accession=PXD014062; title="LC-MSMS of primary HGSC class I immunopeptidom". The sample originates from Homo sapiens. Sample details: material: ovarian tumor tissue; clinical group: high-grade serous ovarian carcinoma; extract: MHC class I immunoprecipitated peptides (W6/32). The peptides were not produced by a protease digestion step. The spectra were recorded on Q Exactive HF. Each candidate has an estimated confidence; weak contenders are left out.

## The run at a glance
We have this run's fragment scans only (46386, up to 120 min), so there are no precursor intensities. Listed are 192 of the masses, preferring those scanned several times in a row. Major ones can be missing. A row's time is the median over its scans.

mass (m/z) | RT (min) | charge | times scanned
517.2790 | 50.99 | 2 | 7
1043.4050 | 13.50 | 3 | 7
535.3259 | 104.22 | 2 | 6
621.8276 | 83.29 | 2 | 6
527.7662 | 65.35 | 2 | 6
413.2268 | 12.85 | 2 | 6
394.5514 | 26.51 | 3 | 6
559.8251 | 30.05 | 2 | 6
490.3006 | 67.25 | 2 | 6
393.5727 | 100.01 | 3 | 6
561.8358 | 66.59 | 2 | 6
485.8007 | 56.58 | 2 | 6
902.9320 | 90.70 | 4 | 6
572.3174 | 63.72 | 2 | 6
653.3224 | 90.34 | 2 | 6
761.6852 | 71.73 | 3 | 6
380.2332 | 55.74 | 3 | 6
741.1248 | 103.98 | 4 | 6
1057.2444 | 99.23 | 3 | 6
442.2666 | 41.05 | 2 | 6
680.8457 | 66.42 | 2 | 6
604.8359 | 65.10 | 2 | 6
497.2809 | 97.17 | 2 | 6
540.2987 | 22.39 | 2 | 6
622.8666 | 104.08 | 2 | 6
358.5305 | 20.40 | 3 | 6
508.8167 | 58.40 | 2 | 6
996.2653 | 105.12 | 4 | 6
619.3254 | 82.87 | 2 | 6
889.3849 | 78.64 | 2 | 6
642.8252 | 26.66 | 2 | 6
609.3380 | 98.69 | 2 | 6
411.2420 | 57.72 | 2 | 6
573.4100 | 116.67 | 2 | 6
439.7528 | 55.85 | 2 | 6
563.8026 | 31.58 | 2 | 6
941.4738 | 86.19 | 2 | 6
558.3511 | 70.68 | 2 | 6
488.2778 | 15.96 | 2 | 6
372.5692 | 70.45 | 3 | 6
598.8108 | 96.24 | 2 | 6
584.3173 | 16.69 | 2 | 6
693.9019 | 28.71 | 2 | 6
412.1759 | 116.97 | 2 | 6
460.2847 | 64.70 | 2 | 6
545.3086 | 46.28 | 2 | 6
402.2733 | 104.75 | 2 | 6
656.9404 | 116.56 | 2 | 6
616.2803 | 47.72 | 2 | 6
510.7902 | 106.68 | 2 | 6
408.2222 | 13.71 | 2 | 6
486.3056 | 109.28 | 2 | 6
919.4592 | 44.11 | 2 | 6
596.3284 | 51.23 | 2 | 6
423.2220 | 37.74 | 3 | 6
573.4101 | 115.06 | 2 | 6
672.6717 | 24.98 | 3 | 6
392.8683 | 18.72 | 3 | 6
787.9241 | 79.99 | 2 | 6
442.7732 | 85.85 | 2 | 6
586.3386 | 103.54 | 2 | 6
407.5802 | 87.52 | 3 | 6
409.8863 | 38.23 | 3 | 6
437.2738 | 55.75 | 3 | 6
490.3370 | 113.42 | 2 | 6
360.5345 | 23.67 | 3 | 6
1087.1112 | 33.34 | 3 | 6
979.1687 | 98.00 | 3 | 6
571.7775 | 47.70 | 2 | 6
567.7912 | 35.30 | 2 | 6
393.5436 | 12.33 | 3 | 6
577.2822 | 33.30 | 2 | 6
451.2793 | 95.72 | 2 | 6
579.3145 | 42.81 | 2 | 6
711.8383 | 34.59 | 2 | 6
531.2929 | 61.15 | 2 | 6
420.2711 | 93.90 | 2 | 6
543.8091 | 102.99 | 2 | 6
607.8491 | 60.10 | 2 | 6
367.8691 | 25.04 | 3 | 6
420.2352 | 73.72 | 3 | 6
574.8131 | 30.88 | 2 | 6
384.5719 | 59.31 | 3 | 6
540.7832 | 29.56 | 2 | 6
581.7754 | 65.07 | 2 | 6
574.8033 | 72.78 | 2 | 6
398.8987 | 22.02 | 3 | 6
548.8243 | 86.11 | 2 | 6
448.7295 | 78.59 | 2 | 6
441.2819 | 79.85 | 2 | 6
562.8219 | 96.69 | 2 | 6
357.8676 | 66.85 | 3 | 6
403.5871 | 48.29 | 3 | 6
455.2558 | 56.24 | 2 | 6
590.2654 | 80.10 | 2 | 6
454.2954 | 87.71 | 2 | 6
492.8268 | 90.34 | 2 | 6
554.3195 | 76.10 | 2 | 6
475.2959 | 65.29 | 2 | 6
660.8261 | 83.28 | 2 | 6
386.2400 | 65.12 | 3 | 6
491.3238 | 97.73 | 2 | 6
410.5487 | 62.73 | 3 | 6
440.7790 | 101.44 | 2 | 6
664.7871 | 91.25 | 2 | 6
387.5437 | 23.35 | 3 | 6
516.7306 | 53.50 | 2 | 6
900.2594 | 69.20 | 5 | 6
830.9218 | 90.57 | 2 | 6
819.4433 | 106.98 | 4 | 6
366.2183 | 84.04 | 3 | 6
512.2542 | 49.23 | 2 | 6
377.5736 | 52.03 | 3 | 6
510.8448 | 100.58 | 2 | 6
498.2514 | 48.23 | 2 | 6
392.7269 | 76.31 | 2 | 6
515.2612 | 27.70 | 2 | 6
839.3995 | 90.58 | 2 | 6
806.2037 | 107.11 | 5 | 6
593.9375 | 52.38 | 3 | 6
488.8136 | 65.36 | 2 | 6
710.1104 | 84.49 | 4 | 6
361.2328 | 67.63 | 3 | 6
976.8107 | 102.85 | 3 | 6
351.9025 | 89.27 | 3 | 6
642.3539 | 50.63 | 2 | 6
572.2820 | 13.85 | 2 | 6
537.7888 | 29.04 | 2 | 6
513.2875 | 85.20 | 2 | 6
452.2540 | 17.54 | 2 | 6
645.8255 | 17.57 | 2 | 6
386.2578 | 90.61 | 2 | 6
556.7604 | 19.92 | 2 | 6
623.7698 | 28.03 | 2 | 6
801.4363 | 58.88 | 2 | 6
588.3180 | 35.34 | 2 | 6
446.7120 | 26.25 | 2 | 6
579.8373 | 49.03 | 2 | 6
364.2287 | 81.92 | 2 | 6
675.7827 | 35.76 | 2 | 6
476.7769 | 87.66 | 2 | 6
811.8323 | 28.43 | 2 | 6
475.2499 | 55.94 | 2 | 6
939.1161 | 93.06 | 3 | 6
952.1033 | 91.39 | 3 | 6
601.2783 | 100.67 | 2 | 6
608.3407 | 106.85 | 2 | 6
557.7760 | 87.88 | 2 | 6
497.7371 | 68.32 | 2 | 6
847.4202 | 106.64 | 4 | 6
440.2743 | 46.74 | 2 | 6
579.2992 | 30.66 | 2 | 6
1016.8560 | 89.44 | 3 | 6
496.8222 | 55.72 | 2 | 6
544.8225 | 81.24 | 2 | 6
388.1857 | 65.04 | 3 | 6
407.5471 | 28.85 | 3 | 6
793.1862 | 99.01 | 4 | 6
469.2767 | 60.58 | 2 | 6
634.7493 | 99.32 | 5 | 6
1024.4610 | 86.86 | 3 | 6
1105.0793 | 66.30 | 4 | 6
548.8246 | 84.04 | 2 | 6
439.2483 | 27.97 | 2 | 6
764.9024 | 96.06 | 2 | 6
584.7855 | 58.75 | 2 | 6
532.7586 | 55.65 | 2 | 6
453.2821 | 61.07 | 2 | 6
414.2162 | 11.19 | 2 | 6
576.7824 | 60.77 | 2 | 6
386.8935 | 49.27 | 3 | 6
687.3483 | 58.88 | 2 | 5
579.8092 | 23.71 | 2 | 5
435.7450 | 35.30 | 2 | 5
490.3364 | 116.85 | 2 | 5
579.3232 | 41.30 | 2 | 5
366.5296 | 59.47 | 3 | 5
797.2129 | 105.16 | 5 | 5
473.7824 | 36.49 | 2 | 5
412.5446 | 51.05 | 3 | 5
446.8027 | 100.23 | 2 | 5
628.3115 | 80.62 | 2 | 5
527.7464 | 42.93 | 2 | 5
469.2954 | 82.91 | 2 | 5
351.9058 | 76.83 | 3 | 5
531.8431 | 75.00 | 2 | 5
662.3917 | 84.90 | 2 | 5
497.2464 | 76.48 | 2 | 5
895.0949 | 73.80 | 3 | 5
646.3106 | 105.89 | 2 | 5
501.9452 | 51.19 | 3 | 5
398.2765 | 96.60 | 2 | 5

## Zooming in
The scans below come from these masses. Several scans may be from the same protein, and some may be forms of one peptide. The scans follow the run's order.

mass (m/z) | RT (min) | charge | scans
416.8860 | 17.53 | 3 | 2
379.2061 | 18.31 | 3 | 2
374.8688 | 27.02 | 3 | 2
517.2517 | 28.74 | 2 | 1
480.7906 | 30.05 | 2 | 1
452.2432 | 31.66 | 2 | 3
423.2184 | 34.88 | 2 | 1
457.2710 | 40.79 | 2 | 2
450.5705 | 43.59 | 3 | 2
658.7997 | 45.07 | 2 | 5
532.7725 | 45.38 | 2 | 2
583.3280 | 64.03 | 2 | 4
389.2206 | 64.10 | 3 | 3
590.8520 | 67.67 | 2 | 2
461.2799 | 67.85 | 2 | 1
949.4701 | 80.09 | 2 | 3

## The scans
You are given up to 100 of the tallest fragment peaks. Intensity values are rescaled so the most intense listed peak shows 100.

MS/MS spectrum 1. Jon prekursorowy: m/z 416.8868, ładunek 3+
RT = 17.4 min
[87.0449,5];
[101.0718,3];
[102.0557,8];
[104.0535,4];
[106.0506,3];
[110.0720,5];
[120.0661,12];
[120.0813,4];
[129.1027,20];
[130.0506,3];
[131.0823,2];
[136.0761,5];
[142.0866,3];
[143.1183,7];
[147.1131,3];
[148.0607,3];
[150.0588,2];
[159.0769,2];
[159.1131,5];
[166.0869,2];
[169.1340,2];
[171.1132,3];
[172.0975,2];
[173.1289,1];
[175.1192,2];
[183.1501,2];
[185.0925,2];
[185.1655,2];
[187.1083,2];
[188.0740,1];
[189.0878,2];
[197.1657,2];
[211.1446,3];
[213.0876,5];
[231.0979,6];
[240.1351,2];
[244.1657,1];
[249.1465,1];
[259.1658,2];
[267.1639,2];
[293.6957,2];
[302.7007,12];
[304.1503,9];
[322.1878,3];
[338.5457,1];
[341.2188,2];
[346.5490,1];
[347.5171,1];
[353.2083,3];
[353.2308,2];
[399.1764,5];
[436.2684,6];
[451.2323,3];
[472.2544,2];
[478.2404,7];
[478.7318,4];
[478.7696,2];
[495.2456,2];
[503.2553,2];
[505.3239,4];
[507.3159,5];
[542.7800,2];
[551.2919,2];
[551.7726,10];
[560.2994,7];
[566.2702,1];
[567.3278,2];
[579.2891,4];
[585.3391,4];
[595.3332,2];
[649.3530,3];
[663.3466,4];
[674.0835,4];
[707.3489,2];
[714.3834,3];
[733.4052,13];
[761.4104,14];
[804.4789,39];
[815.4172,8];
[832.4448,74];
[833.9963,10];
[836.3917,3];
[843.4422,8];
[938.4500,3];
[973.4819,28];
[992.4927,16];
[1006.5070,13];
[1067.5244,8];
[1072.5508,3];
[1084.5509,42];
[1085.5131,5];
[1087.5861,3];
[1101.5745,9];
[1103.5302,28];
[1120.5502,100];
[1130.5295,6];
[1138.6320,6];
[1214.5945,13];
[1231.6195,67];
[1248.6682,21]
Possible identities:
- KQREQQERF	0.99
Ions assigned:
- y8, 1120.5502
- y8-NH3, 1103.5302
- y7, 992.4927
- y8-H2O++, 551.7726
- E immonium, 102.0557
- y4, 579.2891
- F immonium, 120.0813
- y3, 451.2323
- y2, 322.1878
- y6, 836.3917
- Q immonium, 101.0718
- y1, 166.0869
- y5, 707.3489
- b2-NH3, 240.1351

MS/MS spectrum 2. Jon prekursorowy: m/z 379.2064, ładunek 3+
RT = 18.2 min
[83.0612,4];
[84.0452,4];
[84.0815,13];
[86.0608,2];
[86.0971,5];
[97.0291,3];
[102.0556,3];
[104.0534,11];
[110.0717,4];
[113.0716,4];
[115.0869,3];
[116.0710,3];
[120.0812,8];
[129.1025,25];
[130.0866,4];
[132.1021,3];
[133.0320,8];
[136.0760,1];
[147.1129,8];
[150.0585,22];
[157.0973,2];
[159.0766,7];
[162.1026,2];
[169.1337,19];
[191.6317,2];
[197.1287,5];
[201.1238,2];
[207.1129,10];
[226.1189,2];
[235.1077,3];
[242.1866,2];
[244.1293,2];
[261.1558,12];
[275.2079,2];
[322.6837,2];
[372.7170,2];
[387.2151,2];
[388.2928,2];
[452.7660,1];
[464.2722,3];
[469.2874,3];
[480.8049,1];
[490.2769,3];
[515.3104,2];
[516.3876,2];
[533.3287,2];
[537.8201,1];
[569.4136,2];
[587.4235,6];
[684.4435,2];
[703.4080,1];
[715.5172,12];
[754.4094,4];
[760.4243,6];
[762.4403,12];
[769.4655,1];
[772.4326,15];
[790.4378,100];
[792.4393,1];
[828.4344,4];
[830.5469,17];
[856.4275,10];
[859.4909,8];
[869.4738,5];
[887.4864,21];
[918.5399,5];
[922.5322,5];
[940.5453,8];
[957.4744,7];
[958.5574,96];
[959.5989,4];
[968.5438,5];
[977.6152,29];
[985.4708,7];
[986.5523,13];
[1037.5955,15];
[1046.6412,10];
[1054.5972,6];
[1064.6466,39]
Possible identities:
- SPRKPSHPVM	0.90
Ions assigned:
- b7, 790.4378
- a9, 958.5574
- y1, 150.0585
- b8, 887.4864
- b7-H2O, 772.4326
- K-NH3 immonium, 84.0815
- b9, 986.5523
- a7, 762.4403
- M immonium, 104.0534
- a8, 859.4909
- b8-H2O, 869.4738
- b9-H2O, 968.5438
- H immonium, 110.0717
- b4, 469.2874
- a2, 157.0973
Probable second peptide in the scan: ASFDKAKLKK, charge 3, m/z 379.23; its peaks: y1 147.1129, b2 159.0766, y2 275.2079, y3 388.2928, y4 516.3876, y5 587.4235, y6 715.5172, y7 830.5469, y8 977.6152, y9 1064.6466

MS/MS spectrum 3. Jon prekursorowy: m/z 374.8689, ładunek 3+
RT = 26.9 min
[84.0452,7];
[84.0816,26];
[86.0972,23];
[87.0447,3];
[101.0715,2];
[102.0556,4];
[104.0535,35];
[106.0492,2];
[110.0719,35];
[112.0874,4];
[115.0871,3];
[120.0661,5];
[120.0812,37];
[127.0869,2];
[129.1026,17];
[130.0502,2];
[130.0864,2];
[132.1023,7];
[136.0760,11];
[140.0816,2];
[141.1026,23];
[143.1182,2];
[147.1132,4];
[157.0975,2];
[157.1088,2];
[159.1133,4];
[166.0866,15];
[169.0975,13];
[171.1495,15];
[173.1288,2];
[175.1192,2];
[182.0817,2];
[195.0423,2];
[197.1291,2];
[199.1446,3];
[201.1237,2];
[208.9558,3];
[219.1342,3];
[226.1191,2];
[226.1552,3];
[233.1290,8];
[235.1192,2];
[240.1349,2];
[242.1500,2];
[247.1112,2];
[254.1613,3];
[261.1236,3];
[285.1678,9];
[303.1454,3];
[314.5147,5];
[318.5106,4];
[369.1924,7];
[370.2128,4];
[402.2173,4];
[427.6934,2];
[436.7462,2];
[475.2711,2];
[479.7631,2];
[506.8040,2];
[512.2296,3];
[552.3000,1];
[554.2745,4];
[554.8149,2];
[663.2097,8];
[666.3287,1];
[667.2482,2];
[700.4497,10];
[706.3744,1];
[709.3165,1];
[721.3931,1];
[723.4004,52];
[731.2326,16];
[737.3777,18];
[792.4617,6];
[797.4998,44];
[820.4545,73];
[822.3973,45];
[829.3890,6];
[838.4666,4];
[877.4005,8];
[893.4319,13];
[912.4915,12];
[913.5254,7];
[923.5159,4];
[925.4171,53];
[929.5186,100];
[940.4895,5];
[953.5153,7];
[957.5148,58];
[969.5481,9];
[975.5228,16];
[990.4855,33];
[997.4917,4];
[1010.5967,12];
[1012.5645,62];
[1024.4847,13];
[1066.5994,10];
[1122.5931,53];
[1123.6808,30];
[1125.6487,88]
Possible identities:
- RQQRPGPHF	0.99
Ions assigned:
- a8, 929.5186
- b7, 820.4545
- b8, 957.5148
- parent, 1122.5931
- b6, 723.4004
- F immonium, 120.0812
- H immonium, 110.0719
- y1, 166.0866
- b2, 285.1678
- Q-NH3 immonium, 84.0452
- parent-NH3+++, 369.1924
- a7, 792.4617
- b8-NH3, 940.4895
- R-NH3 immonium, 112.0874
- y5, 554.2745
- b7-NH3++, 402.2173
- y2, 303.1454
- Q immonium, 101.0715
- b6-NH3, 706.3744
- b4-NH3, 552.3000

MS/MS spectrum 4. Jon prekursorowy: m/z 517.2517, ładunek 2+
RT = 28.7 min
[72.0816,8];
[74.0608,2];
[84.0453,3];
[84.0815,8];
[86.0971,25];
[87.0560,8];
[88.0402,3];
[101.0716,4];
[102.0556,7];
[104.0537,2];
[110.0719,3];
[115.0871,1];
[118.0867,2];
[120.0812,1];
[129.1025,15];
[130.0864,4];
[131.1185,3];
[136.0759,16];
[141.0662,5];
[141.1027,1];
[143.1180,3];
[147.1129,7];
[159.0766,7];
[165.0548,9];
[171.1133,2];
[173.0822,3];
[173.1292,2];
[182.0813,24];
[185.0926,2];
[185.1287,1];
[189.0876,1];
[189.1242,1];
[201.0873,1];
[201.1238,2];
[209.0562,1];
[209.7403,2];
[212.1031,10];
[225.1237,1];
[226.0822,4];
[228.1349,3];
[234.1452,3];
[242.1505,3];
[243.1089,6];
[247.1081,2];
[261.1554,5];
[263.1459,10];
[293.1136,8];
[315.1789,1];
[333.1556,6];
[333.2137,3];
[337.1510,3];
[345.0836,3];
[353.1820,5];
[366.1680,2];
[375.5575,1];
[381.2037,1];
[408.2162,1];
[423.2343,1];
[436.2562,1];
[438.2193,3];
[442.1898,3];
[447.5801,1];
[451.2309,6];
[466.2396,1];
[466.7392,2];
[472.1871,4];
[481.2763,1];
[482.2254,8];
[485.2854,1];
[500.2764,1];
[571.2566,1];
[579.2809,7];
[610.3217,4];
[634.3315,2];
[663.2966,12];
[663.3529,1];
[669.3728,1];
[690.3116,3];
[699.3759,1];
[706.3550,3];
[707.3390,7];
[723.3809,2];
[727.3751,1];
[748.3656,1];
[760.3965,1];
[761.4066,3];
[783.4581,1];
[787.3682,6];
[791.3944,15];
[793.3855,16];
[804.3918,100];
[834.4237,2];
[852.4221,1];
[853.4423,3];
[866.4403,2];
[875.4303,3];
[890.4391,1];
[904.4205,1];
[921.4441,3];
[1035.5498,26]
Possible identities:
- ASAPQMDVSK	0.99
Ions assigned:
- y7, 804.3918
- y1-H2O, 129.1025
- b3-H2O, 212.1031
- K-NH3 immonium, 84.0815
- V immonium, 72.0816
- y1, 147.1129
- y5, 579.2809
- b2, 159.0766
- y6, 707.3390
- y7-NH3, 787.3682
- b2-H2O, 141.0662
- internal PQMD, 472.1871
- y1-NH3, 130.0864
- Q immonium, 101.0716
- y2, 234.1452
- y8, 875.4303
- y8++, 438.2193
- y3, 333.2137
- Q-NH3 immonium, 84.0453
- y6-NH3, 690.3116
- D immonium, 88.0402
- M immonium, 104.0537
- internal PQMDV, 571.2566

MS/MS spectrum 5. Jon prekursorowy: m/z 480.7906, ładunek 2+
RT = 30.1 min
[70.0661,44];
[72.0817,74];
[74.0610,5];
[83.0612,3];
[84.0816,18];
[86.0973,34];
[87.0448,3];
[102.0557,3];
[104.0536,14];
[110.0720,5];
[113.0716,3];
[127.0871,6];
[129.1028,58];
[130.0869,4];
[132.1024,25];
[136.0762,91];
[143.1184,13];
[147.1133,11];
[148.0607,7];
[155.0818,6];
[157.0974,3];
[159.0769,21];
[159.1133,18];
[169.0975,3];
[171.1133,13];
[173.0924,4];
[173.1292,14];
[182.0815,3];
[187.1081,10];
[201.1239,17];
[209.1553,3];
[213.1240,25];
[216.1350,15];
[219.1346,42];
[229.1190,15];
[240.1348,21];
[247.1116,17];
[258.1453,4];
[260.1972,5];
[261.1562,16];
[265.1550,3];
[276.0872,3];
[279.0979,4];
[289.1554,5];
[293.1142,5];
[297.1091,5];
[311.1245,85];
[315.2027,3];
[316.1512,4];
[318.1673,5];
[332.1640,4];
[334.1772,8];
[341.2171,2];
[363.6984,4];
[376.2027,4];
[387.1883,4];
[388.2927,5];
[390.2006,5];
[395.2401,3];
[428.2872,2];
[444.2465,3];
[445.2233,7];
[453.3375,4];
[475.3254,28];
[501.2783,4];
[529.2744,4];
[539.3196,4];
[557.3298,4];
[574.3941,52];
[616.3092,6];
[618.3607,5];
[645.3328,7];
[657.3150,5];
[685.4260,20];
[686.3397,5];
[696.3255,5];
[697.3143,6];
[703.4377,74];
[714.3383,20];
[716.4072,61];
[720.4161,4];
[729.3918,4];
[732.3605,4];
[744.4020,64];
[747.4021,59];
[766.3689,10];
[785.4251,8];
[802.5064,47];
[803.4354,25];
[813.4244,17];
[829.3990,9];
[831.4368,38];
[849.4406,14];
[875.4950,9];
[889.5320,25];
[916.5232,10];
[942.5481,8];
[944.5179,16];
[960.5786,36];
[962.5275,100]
Possible identities:
- ASVEVSKLK	0.99
Ions assigned:
- y6, 703.4377
- V immonium, 72.0817
- y1-H2O, 129.1028
- y5, 574.3941
- y7, 802.5064
- parent, 960.5786
- L/I immonium, 86.0973
- y4, 475.3254
- y8, 889.5320
- b2, 159.0769
- b3-H2O, 240.1348
- y6-H2O, 685.4260
- K-NH3 immonium, 84.0816
- y1, 147.1133
- y2, 260.1972
- y3, 388.2927
- internal SVE, 316.1512
- y1-NH3, 130.0869
- b4, 387.1883
- b3, 258.1453
- internal EVSK, 444.2465
- internal VSK, 315.2027
- E immonium, 102.0557
- internal VSKL, 428.2872

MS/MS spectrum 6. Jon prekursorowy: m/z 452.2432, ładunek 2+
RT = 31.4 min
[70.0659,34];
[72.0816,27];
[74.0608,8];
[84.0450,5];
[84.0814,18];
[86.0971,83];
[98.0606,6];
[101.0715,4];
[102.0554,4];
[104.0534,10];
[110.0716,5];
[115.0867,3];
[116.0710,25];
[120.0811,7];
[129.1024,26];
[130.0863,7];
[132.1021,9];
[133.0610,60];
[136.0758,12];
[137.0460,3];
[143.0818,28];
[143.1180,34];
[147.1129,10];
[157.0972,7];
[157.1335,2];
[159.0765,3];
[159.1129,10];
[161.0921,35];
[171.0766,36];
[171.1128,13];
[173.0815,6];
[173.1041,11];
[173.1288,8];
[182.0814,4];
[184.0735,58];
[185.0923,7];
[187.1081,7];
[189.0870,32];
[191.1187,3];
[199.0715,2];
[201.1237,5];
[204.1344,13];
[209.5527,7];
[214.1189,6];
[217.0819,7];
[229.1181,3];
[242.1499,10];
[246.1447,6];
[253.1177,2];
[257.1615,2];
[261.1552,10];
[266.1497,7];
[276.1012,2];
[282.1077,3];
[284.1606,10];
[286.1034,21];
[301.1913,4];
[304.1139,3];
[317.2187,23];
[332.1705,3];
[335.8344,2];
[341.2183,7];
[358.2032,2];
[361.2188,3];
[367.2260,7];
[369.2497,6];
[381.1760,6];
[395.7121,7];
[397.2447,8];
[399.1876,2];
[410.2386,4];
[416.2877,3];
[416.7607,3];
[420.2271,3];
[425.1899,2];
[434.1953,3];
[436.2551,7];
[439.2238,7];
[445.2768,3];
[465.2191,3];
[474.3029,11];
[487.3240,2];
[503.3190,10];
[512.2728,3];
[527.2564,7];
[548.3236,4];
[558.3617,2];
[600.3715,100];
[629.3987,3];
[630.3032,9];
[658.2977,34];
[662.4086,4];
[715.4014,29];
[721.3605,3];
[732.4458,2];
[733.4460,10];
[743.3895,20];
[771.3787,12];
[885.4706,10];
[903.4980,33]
Possible identities:
- STDPSVLGK	0.99
Ions assigned:
- y6, 600.3715
- L/I immonium, 86.0971
- b2-H2O, 171.0766
- a2, 161.0921
- P immonium, 70.0659
- b2, 189.0870
- y7, 715.4014
- V immonium, 72.0816
- y1-H2O, 129.1024
- y3, 317.2187
- b3-H2O, 286.1034
- K-NH3 immonium, 84.0814
- y2, 204.1344
- y5, 503.3190
- y1, 147.1129
- internal PSV, 284.1606
- T immonium, 74.0608
- internal PSVL, 397.2447
- internal PSV-H2O, 266.1497
- y2-NH3, 187.1081
- y1-NH3, 130.0863
- b3, 304.1139
- y4, 416.2877
- internal DPSV, 399.1876
- y7++, 358.2032

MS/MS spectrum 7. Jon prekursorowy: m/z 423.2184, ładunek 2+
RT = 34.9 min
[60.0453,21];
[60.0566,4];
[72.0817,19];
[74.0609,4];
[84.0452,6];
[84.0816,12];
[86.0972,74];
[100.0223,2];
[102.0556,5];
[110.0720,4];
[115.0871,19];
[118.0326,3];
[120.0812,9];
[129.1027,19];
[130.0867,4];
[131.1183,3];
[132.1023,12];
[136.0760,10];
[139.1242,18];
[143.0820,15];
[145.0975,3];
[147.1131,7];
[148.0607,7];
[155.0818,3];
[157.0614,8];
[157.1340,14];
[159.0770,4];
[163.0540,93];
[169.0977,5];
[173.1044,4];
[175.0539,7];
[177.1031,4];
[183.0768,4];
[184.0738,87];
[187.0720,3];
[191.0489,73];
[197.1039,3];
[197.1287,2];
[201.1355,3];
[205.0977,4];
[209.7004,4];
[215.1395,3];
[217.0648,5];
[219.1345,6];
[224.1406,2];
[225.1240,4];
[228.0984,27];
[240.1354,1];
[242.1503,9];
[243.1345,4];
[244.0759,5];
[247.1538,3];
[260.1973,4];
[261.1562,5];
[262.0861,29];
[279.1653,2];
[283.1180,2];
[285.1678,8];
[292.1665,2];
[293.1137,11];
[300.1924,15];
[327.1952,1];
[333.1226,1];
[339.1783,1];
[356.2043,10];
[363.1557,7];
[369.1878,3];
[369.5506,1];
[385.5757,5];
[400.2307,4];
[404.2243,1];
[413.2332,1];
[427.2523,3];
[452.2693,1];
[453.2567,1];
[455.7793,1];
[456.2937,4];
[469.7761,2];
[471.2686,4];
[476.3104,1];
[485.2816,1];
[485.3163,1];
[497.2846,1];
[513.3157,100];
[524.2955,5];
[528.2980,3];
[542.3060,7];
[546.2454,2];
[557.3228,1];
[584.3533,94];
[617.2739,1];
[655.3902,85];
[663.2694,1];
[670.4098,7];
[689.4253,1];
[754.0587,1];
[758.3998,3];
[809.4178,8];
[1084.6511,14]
Possible identities:
- SCAAGRPAL	0.99
Ions assigned:
- y5, 513.3157
- y6, 584.3533
- a2, 163.0540
- y7, 655.3902
- L/I immonium, 86.0972
- b2, 191.0489
- b3, 262.0861
- a1, 60.0453
- internal AA-CO, 115.0871
- y3, 300.1924
- internal AA, 143.0820
- y1, 132.1023
- internal AAGR, 356.2043
- internal AGR, 285.1678
- internal CA, 175.0539
- b3-H2O, 244.0759
- internal PA, 169.0977
- y4, 456.2937
- y8, 758.3998
- b6, 546.2454
- b4, 333.1226

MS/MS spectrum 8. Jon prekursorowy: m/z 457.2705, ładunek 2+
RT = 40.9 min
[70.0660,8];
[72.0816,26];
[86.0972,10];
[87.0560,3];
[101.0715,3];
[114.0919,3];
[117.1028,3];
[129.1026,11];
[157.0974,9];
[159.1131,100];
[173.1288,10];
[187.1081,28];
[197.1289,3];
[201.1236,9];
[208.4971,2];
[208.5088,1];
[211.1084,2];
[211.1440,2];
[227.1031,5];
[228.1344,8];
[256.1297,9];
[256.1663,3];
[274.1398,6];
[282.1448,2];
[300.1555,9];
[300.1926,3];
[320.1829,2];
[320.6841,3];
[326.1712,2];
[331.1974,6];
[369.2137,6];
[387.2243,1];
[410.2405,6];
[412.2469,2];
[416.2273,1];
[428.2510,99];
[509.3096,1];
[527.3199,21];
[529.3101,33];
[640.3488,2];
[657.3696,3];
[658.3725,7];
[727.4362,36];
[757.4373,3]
Possible identities:
- SVSLVPPSK	0.50
- SVSIVPPSK	0.50
Ions assigned for the first candidate:
- a2, 159.1131
- y4, 428.2510
- y7, 727.4362
- b2, 187.1081
- V immonium, 72.0816
- y5, 527.3199
- y1-H2O, 129.1026
- internal SL-CO, 173.1288
- L/I immonium, 86.0972
- internal SL, 201.1236
- b3-H2O, 256.1297
- P immonium, 70.0660
- y3, 331.1974
- b4-H2O, 369.2137
- y4-H2O, 410.2405
- b3, 274.1398
- internal VSL, 300.1926
- internal VP, 197.1289
- internal PPS, 282.1448
- y5-H2O, 509.3096
- b4, 387.2243

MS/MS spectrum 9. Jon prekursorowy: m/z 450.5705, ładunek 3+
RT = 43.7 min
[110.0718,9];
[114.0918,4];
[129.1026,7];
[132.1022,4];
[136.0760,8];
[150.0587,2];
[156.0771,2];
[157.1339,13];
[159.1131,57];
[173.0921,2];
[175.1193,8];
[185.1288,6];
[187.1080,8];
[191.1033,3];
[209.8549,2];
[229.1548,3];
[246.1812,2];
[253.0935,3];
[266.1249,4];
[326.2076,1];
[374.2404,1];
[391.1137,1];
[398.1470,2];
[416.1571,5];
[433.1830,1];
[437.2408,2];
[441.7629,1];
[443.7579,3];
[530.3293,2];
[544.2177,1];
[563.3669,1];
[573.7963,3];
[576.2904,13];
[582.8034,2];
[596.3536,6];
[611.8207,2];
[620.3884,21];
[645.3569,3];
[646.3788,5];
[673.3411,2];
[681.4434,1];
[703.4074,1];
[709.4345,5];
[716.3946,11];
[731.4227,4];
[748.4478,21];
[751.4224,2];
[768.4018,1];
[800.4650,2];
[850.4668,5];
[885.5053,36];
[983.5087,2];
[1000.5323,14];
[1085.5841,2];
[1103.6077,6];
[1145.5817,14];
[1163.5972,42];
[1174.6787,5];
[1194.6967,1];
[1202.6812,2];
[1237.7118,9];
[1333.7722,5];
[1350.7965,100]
Possible identities:
- SVYDHQGIFKR	0.99
Ions assigned:
- a2, 159.1131
- y9, 1163.5972
- y7, 885.5053
- y5, 620.3884
- y6, 748.4478
- y8, 1000.5323
- y9-H2O, 1145.5817
- H immonium, 110.0718
- b2, 187.1080
- Y immonium, 136.0760
- y1, 175.1193
- internal YDH, 416.1571
- internal HQ, 266.1249
- y6-NH3, 731.4227
- internal DH, 253.0935
- y8-NH3, 983.5087
- y4, 563.3669
- internal YDHQ, 544.2177

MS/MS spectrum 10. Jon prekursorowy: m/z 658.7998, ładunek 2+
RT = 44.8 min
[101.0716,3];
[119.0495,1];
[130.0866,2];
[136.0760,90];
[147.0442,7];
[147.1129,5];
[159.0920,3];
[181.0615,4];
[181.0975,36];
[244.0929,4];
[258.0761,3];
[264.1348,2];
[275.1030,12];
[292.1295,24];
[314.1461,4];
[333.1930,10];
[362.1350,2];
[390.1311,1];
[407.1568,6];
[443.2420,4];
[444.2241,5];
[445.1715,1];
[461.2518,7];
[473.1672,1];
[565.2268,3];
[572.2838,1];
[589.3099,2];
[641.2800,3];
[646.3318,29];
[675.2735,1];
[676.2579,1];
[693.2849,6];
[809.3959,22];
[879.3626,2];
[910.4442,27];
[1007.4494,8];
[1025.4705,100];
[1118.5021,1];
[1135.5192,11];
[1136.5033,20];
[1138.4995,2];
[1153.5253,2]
Possible identities:
- YQDTYGQQWK	0.99
Ions assigned:
- y8, 1025.4705
- Y immonium, 136.0760
- y5, 646.3318
- y7, 910.4442
- b2, 292.1295
- y6, 809.3959
- y9-NH3, 1136.5033
- b2-NH3, 275.1030
- y9-H2O, 1135.5192
- y2, 333.1930
- y3, 461.2518
- b3, 407.1568
- y3-NH3, 444.2241
- y1, 147.1129
- y3-H2O, 443.2420
- internal QD, 244.0929
- internal GQQ, 314.1461
- W immonium, 159.0920
- Q immonium, 101.0716
- y1-NH3, 130.0866
- y4, 589.3099
- a2, 264.1348
- y9, 1153.5253
- y4-NH3, 572.2838
- b3-NH3, 390.1311

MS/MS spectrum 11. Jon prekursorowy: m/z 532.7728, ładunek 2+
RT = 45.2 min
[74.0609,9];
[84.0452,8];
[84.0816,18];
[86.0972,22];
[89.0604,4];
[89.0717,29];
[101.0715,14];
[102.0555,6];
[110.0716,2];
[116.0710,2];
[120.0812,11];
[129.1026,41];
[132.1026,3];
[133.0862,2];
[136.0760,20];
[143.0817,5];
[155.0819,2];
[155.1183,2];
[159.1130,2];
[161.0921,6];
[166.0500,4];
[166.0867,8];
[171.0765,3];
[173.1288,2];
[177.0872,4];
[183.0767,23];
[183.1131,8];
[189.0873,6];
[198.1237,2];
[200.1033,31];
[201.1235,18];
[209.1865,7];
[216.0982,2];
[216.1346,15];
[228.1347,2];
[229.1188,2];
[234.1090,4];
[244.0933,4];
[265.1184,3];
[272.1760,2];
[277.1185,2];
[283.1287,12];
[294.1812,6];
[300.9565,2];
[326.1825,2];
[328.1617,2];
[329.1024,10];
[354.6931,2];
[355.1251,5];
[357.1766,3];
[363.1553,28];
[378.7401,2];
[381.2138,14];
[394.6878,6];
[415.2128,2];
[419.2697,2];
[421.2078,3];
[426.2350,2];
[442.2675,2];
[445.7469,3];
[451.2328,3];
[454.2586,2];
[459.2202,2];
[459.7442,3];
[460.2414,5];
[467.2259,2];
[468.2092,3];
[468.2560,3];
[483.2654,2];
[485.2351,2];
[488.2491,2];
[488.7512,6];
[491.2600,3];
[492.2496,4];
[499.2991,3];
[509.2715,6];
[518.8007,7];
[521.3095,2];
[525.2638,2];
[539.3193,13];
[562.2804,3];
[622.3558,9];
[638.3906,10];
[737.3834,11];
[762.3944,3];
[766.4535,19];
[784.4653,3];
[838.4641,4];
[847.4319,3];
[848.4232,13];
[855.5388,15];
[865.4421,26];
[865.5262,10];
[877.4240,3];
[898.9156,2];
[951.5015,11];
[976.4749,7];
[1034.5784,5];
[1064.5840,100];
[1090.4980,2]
Possible identities:
- AQQDLQSKF	0.99
Ions assigned:
- b2, 200.1033
- y7, 865.4421
- b2-NH3, 183.0767
- L/I immonium, 86.0972
- K-NH3 immonium, 84.0816
- Q immonium, 101.0715
- y3, 381.2138
- y7-NH3, 848.4232
- F immonium, 120.0812
- y6, 737.3834
- y5, 622.3558
- Q-NH3 immonium, 84.0452
- y1, 166.0867
- y8-NH3, 976.4749
- y2, 294.1812
- y4, 509.2715
- y4-NH3, 492.2496
- y7-H2O, 847.4319
- internal QDL, 357.1766
- y4-H2O, 491.2600
- internal QQDL, 485.2351
- y8-H2O++, 488.2491
- b3, 328.1617

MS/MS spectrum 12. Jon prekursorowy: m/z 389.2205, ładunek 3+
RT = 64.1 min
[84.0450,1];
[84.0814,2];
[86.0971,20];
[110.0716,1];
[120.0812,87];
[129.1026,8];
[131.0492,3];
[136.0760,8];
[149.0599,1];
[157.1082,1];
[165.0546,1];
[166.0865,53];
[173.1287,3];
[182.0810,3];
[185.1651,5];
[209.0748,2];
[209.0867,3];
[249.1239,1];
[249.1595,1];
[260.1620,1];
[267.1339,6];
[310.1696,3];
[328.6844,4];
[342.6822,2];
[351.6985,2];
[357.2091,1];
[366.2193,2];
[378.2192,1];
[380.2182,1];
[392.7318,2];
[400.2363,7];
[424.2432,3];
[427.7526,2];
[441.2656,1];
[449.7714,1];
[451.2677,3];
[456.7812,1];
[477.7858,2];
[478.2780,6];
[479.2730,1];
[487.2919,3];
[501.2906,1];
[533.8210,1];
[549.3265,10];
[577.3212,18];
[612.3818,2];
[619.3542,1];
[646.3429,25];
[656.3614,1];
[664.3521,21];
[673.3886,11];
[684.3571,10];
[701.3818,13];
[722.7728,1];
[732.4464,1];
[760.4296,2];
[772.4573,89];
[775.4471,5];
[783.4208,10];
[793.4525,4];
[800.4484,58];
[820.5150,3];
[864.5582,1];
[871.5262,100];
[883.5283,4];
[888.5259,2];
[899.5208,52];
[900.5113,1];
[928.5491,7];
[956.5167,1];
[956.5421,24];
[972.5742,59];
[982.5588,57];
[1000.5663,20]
Possible identities:
- RQRPYVVTF	0.99
Ions assigned:
- a7, 871.5262
- a6, 772.4573
- F immonium, 120.0812
- a8, 972.5742
- b6, 800.4484
- b8-H2O, 982.5588
- y1, 166.0865
- b7, 899.5208
- b8, 1000.5663
- b5, 701.3818
- a5, 673.3886
- b5-NH3, 684.3571
- b6-NH3, 783.4208
- Y immonium, 136.0760
- y2, 267.1339
- b3-NH3, 424.2432
- b5-NH3++, 342.6822
- y2-H2O, 249.1239
- Q-NH3 immonium, 84.0450
- b3, 441.2656

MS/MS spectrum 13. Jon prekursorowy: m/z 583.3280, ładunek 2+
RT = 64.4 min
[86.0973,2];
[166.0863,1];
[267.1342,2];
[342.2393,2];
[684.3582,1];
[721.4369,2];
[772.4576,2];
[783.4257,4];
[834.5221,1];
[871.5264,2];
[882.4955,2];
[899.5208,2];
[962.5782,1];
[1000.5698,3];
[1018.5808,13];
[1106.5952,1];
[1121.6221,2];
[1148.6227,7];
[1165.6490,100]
The same neutral mass as scan 12, in a different charge state and at about the same time. Shared peaks include that scan's b7, b8, y1 and y2.
Possible identities:
- RQRPYVVTF	0.90
Ions assigned:
- parent, 1165.6490
- b6-NH3, 783.4257
- b8, 1000.5698
- b7, 899.5208
- b7-NH3, 882.4955
- y2, 267.1342
- a7, 871.5264
- b5-NH3, 684.3582
- y1, 166.0863

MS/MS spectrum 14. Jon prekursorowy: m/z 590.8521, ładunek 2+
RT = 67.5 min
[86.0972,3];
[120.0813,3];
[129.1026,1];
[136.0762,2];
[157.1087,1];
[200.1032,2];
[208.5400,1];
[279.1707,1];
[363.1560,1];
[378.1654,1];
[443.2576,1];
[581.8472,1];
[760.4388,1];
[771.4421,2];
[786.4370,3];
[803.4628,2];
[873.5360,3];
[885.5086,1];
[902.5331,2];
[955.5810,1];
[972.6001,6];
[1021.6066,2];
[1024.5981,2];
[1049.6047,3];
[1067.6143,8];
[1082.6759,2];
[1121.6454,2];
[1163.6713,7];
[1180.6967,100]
Possible identities:
- RPRLDPWKL	0.55
- RPPGRPQIFL	0.20
Ions assigned for the first candidate:
- parent, 1180.6967
- b8, 1049.6047
- L/I immonium, 86.0972
- y8, 1024.5981
- a8, 1021.6066
- y6, 771.4421
- parent-H2O++, 581.8472

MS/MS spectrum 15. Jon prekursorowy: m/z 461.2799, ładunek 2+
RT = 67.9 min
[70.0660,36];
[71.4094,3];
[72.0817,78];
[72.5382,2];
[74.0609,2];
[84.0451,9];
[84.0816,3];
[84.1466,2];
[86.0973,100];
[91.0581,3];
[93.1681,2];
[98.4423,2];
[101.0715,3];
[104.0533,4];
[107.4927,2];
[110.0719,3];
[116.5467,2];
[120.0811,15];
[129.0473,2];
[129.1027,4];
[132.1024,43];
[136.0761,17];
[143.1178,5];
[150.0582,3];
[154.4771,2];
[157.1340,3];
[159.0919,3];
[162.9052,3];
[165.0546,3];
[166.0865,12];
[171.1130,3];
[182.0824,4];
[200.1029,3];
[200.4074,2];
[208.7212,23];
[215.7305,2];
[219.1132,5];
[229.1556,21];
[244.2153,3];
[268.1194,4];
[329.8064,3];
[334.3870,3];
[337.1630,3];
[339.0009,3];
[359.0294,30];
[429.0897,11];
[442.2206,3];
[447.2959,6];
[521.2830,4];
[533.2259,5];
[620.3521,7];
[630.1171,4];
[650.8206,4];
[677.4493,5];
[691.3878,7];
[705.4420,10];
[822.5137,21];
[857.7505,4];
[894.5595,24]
Possible identities:
- AQHIAVAVL	0.98
Ions assigned:
- L/I immonium, 86.0973
- V immonium, 72.0817
- y1, 132.1024
- Q-NH3 immonium, 84.0451
- b6, 620.3521
- b7, 691.3878
- internal AV-CO, 143.1178
- b5, 521.2830
- b3, 337.1630
- H immonium, 110.0719
- Q immonium, 101.0715
- internal AV, 171.1130
- b2, 200.1029

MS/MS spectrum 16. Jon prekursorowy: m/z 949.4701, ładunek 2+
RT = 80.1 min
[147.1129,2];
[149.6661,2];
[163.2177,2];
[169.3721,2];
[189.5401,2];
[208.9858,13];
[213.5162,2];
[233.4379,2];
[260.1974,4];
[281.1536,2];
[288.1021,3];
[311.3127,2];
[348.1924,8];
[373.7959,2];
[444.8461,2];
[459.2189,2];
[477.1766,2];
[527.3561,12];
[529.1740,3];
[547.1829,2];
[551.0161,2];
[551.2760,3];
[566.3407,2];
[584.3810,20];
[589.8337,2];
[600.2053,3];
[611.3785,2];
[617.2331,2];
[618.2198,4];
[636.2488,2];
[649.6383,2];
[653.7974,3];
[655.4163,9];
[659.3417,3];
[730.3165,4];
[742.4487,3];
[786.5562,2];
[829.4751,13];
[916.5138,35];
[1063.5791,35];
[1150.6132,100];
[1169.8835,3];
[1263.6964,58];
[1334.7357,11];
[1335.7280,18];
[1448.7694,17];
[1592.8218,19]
Possible identities: no reliable match

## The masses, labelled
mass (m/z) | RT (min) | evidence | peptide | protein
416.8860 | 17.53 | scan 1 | KQREQQERF | NCOR1
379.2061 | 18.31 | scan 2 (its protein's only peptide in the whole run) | SPRKPSHPVM | POC5 (rests on one peptide)
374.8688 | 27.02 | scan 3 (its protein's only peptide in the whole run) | RQQRPGPHF | HIPK2 (rests on one peptide)
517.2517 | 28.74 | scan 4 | ASAPQMDVSK | NCOR1
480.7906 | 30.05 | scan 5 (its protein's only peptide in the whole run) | ASVEVSKLK | CTCF (rests on one peptide)
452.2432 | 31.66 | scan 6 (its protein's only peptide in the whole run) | STDPSVLGK | HES1 (rests on one peptide)
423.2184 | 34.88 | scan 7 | SCAAGRPAL | HIPK1
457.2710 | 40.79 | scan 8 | SVSLVPPSK (I or L uncertain) | NXPH4 (or a close relative)
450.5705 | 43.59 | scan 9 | SVYDHQGIFKR | NUS1
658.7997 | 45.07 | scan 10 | YQDTYGQQWK | HNRNPR
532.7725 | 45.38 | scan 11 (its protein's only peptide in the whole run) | AQQDLQSKF | KTN1 (rests on one peptide)
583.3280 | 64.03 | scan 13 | RQRPYVVTF | SRPRA
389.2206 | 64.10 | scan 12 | RQRPYVVTF | SRPRA
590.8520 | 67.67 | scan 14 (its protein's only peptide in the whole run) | RPRLDPWKL (uncertain) | MAP3K10, if the peptide is right (rests on one peptide)
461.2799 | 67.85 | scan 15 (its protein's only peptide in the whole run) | AQHIAVAVL | CCNQ (rests on one peptide)
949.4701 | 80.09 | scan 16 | not assigned | -

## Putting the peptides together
- Scans 1 and 4: 2 peptides of Nuclear receptor corepressor 1 (NCOR1, O75376). These scans cover residues 351-359 and 1829-1838 of its 2440 residues.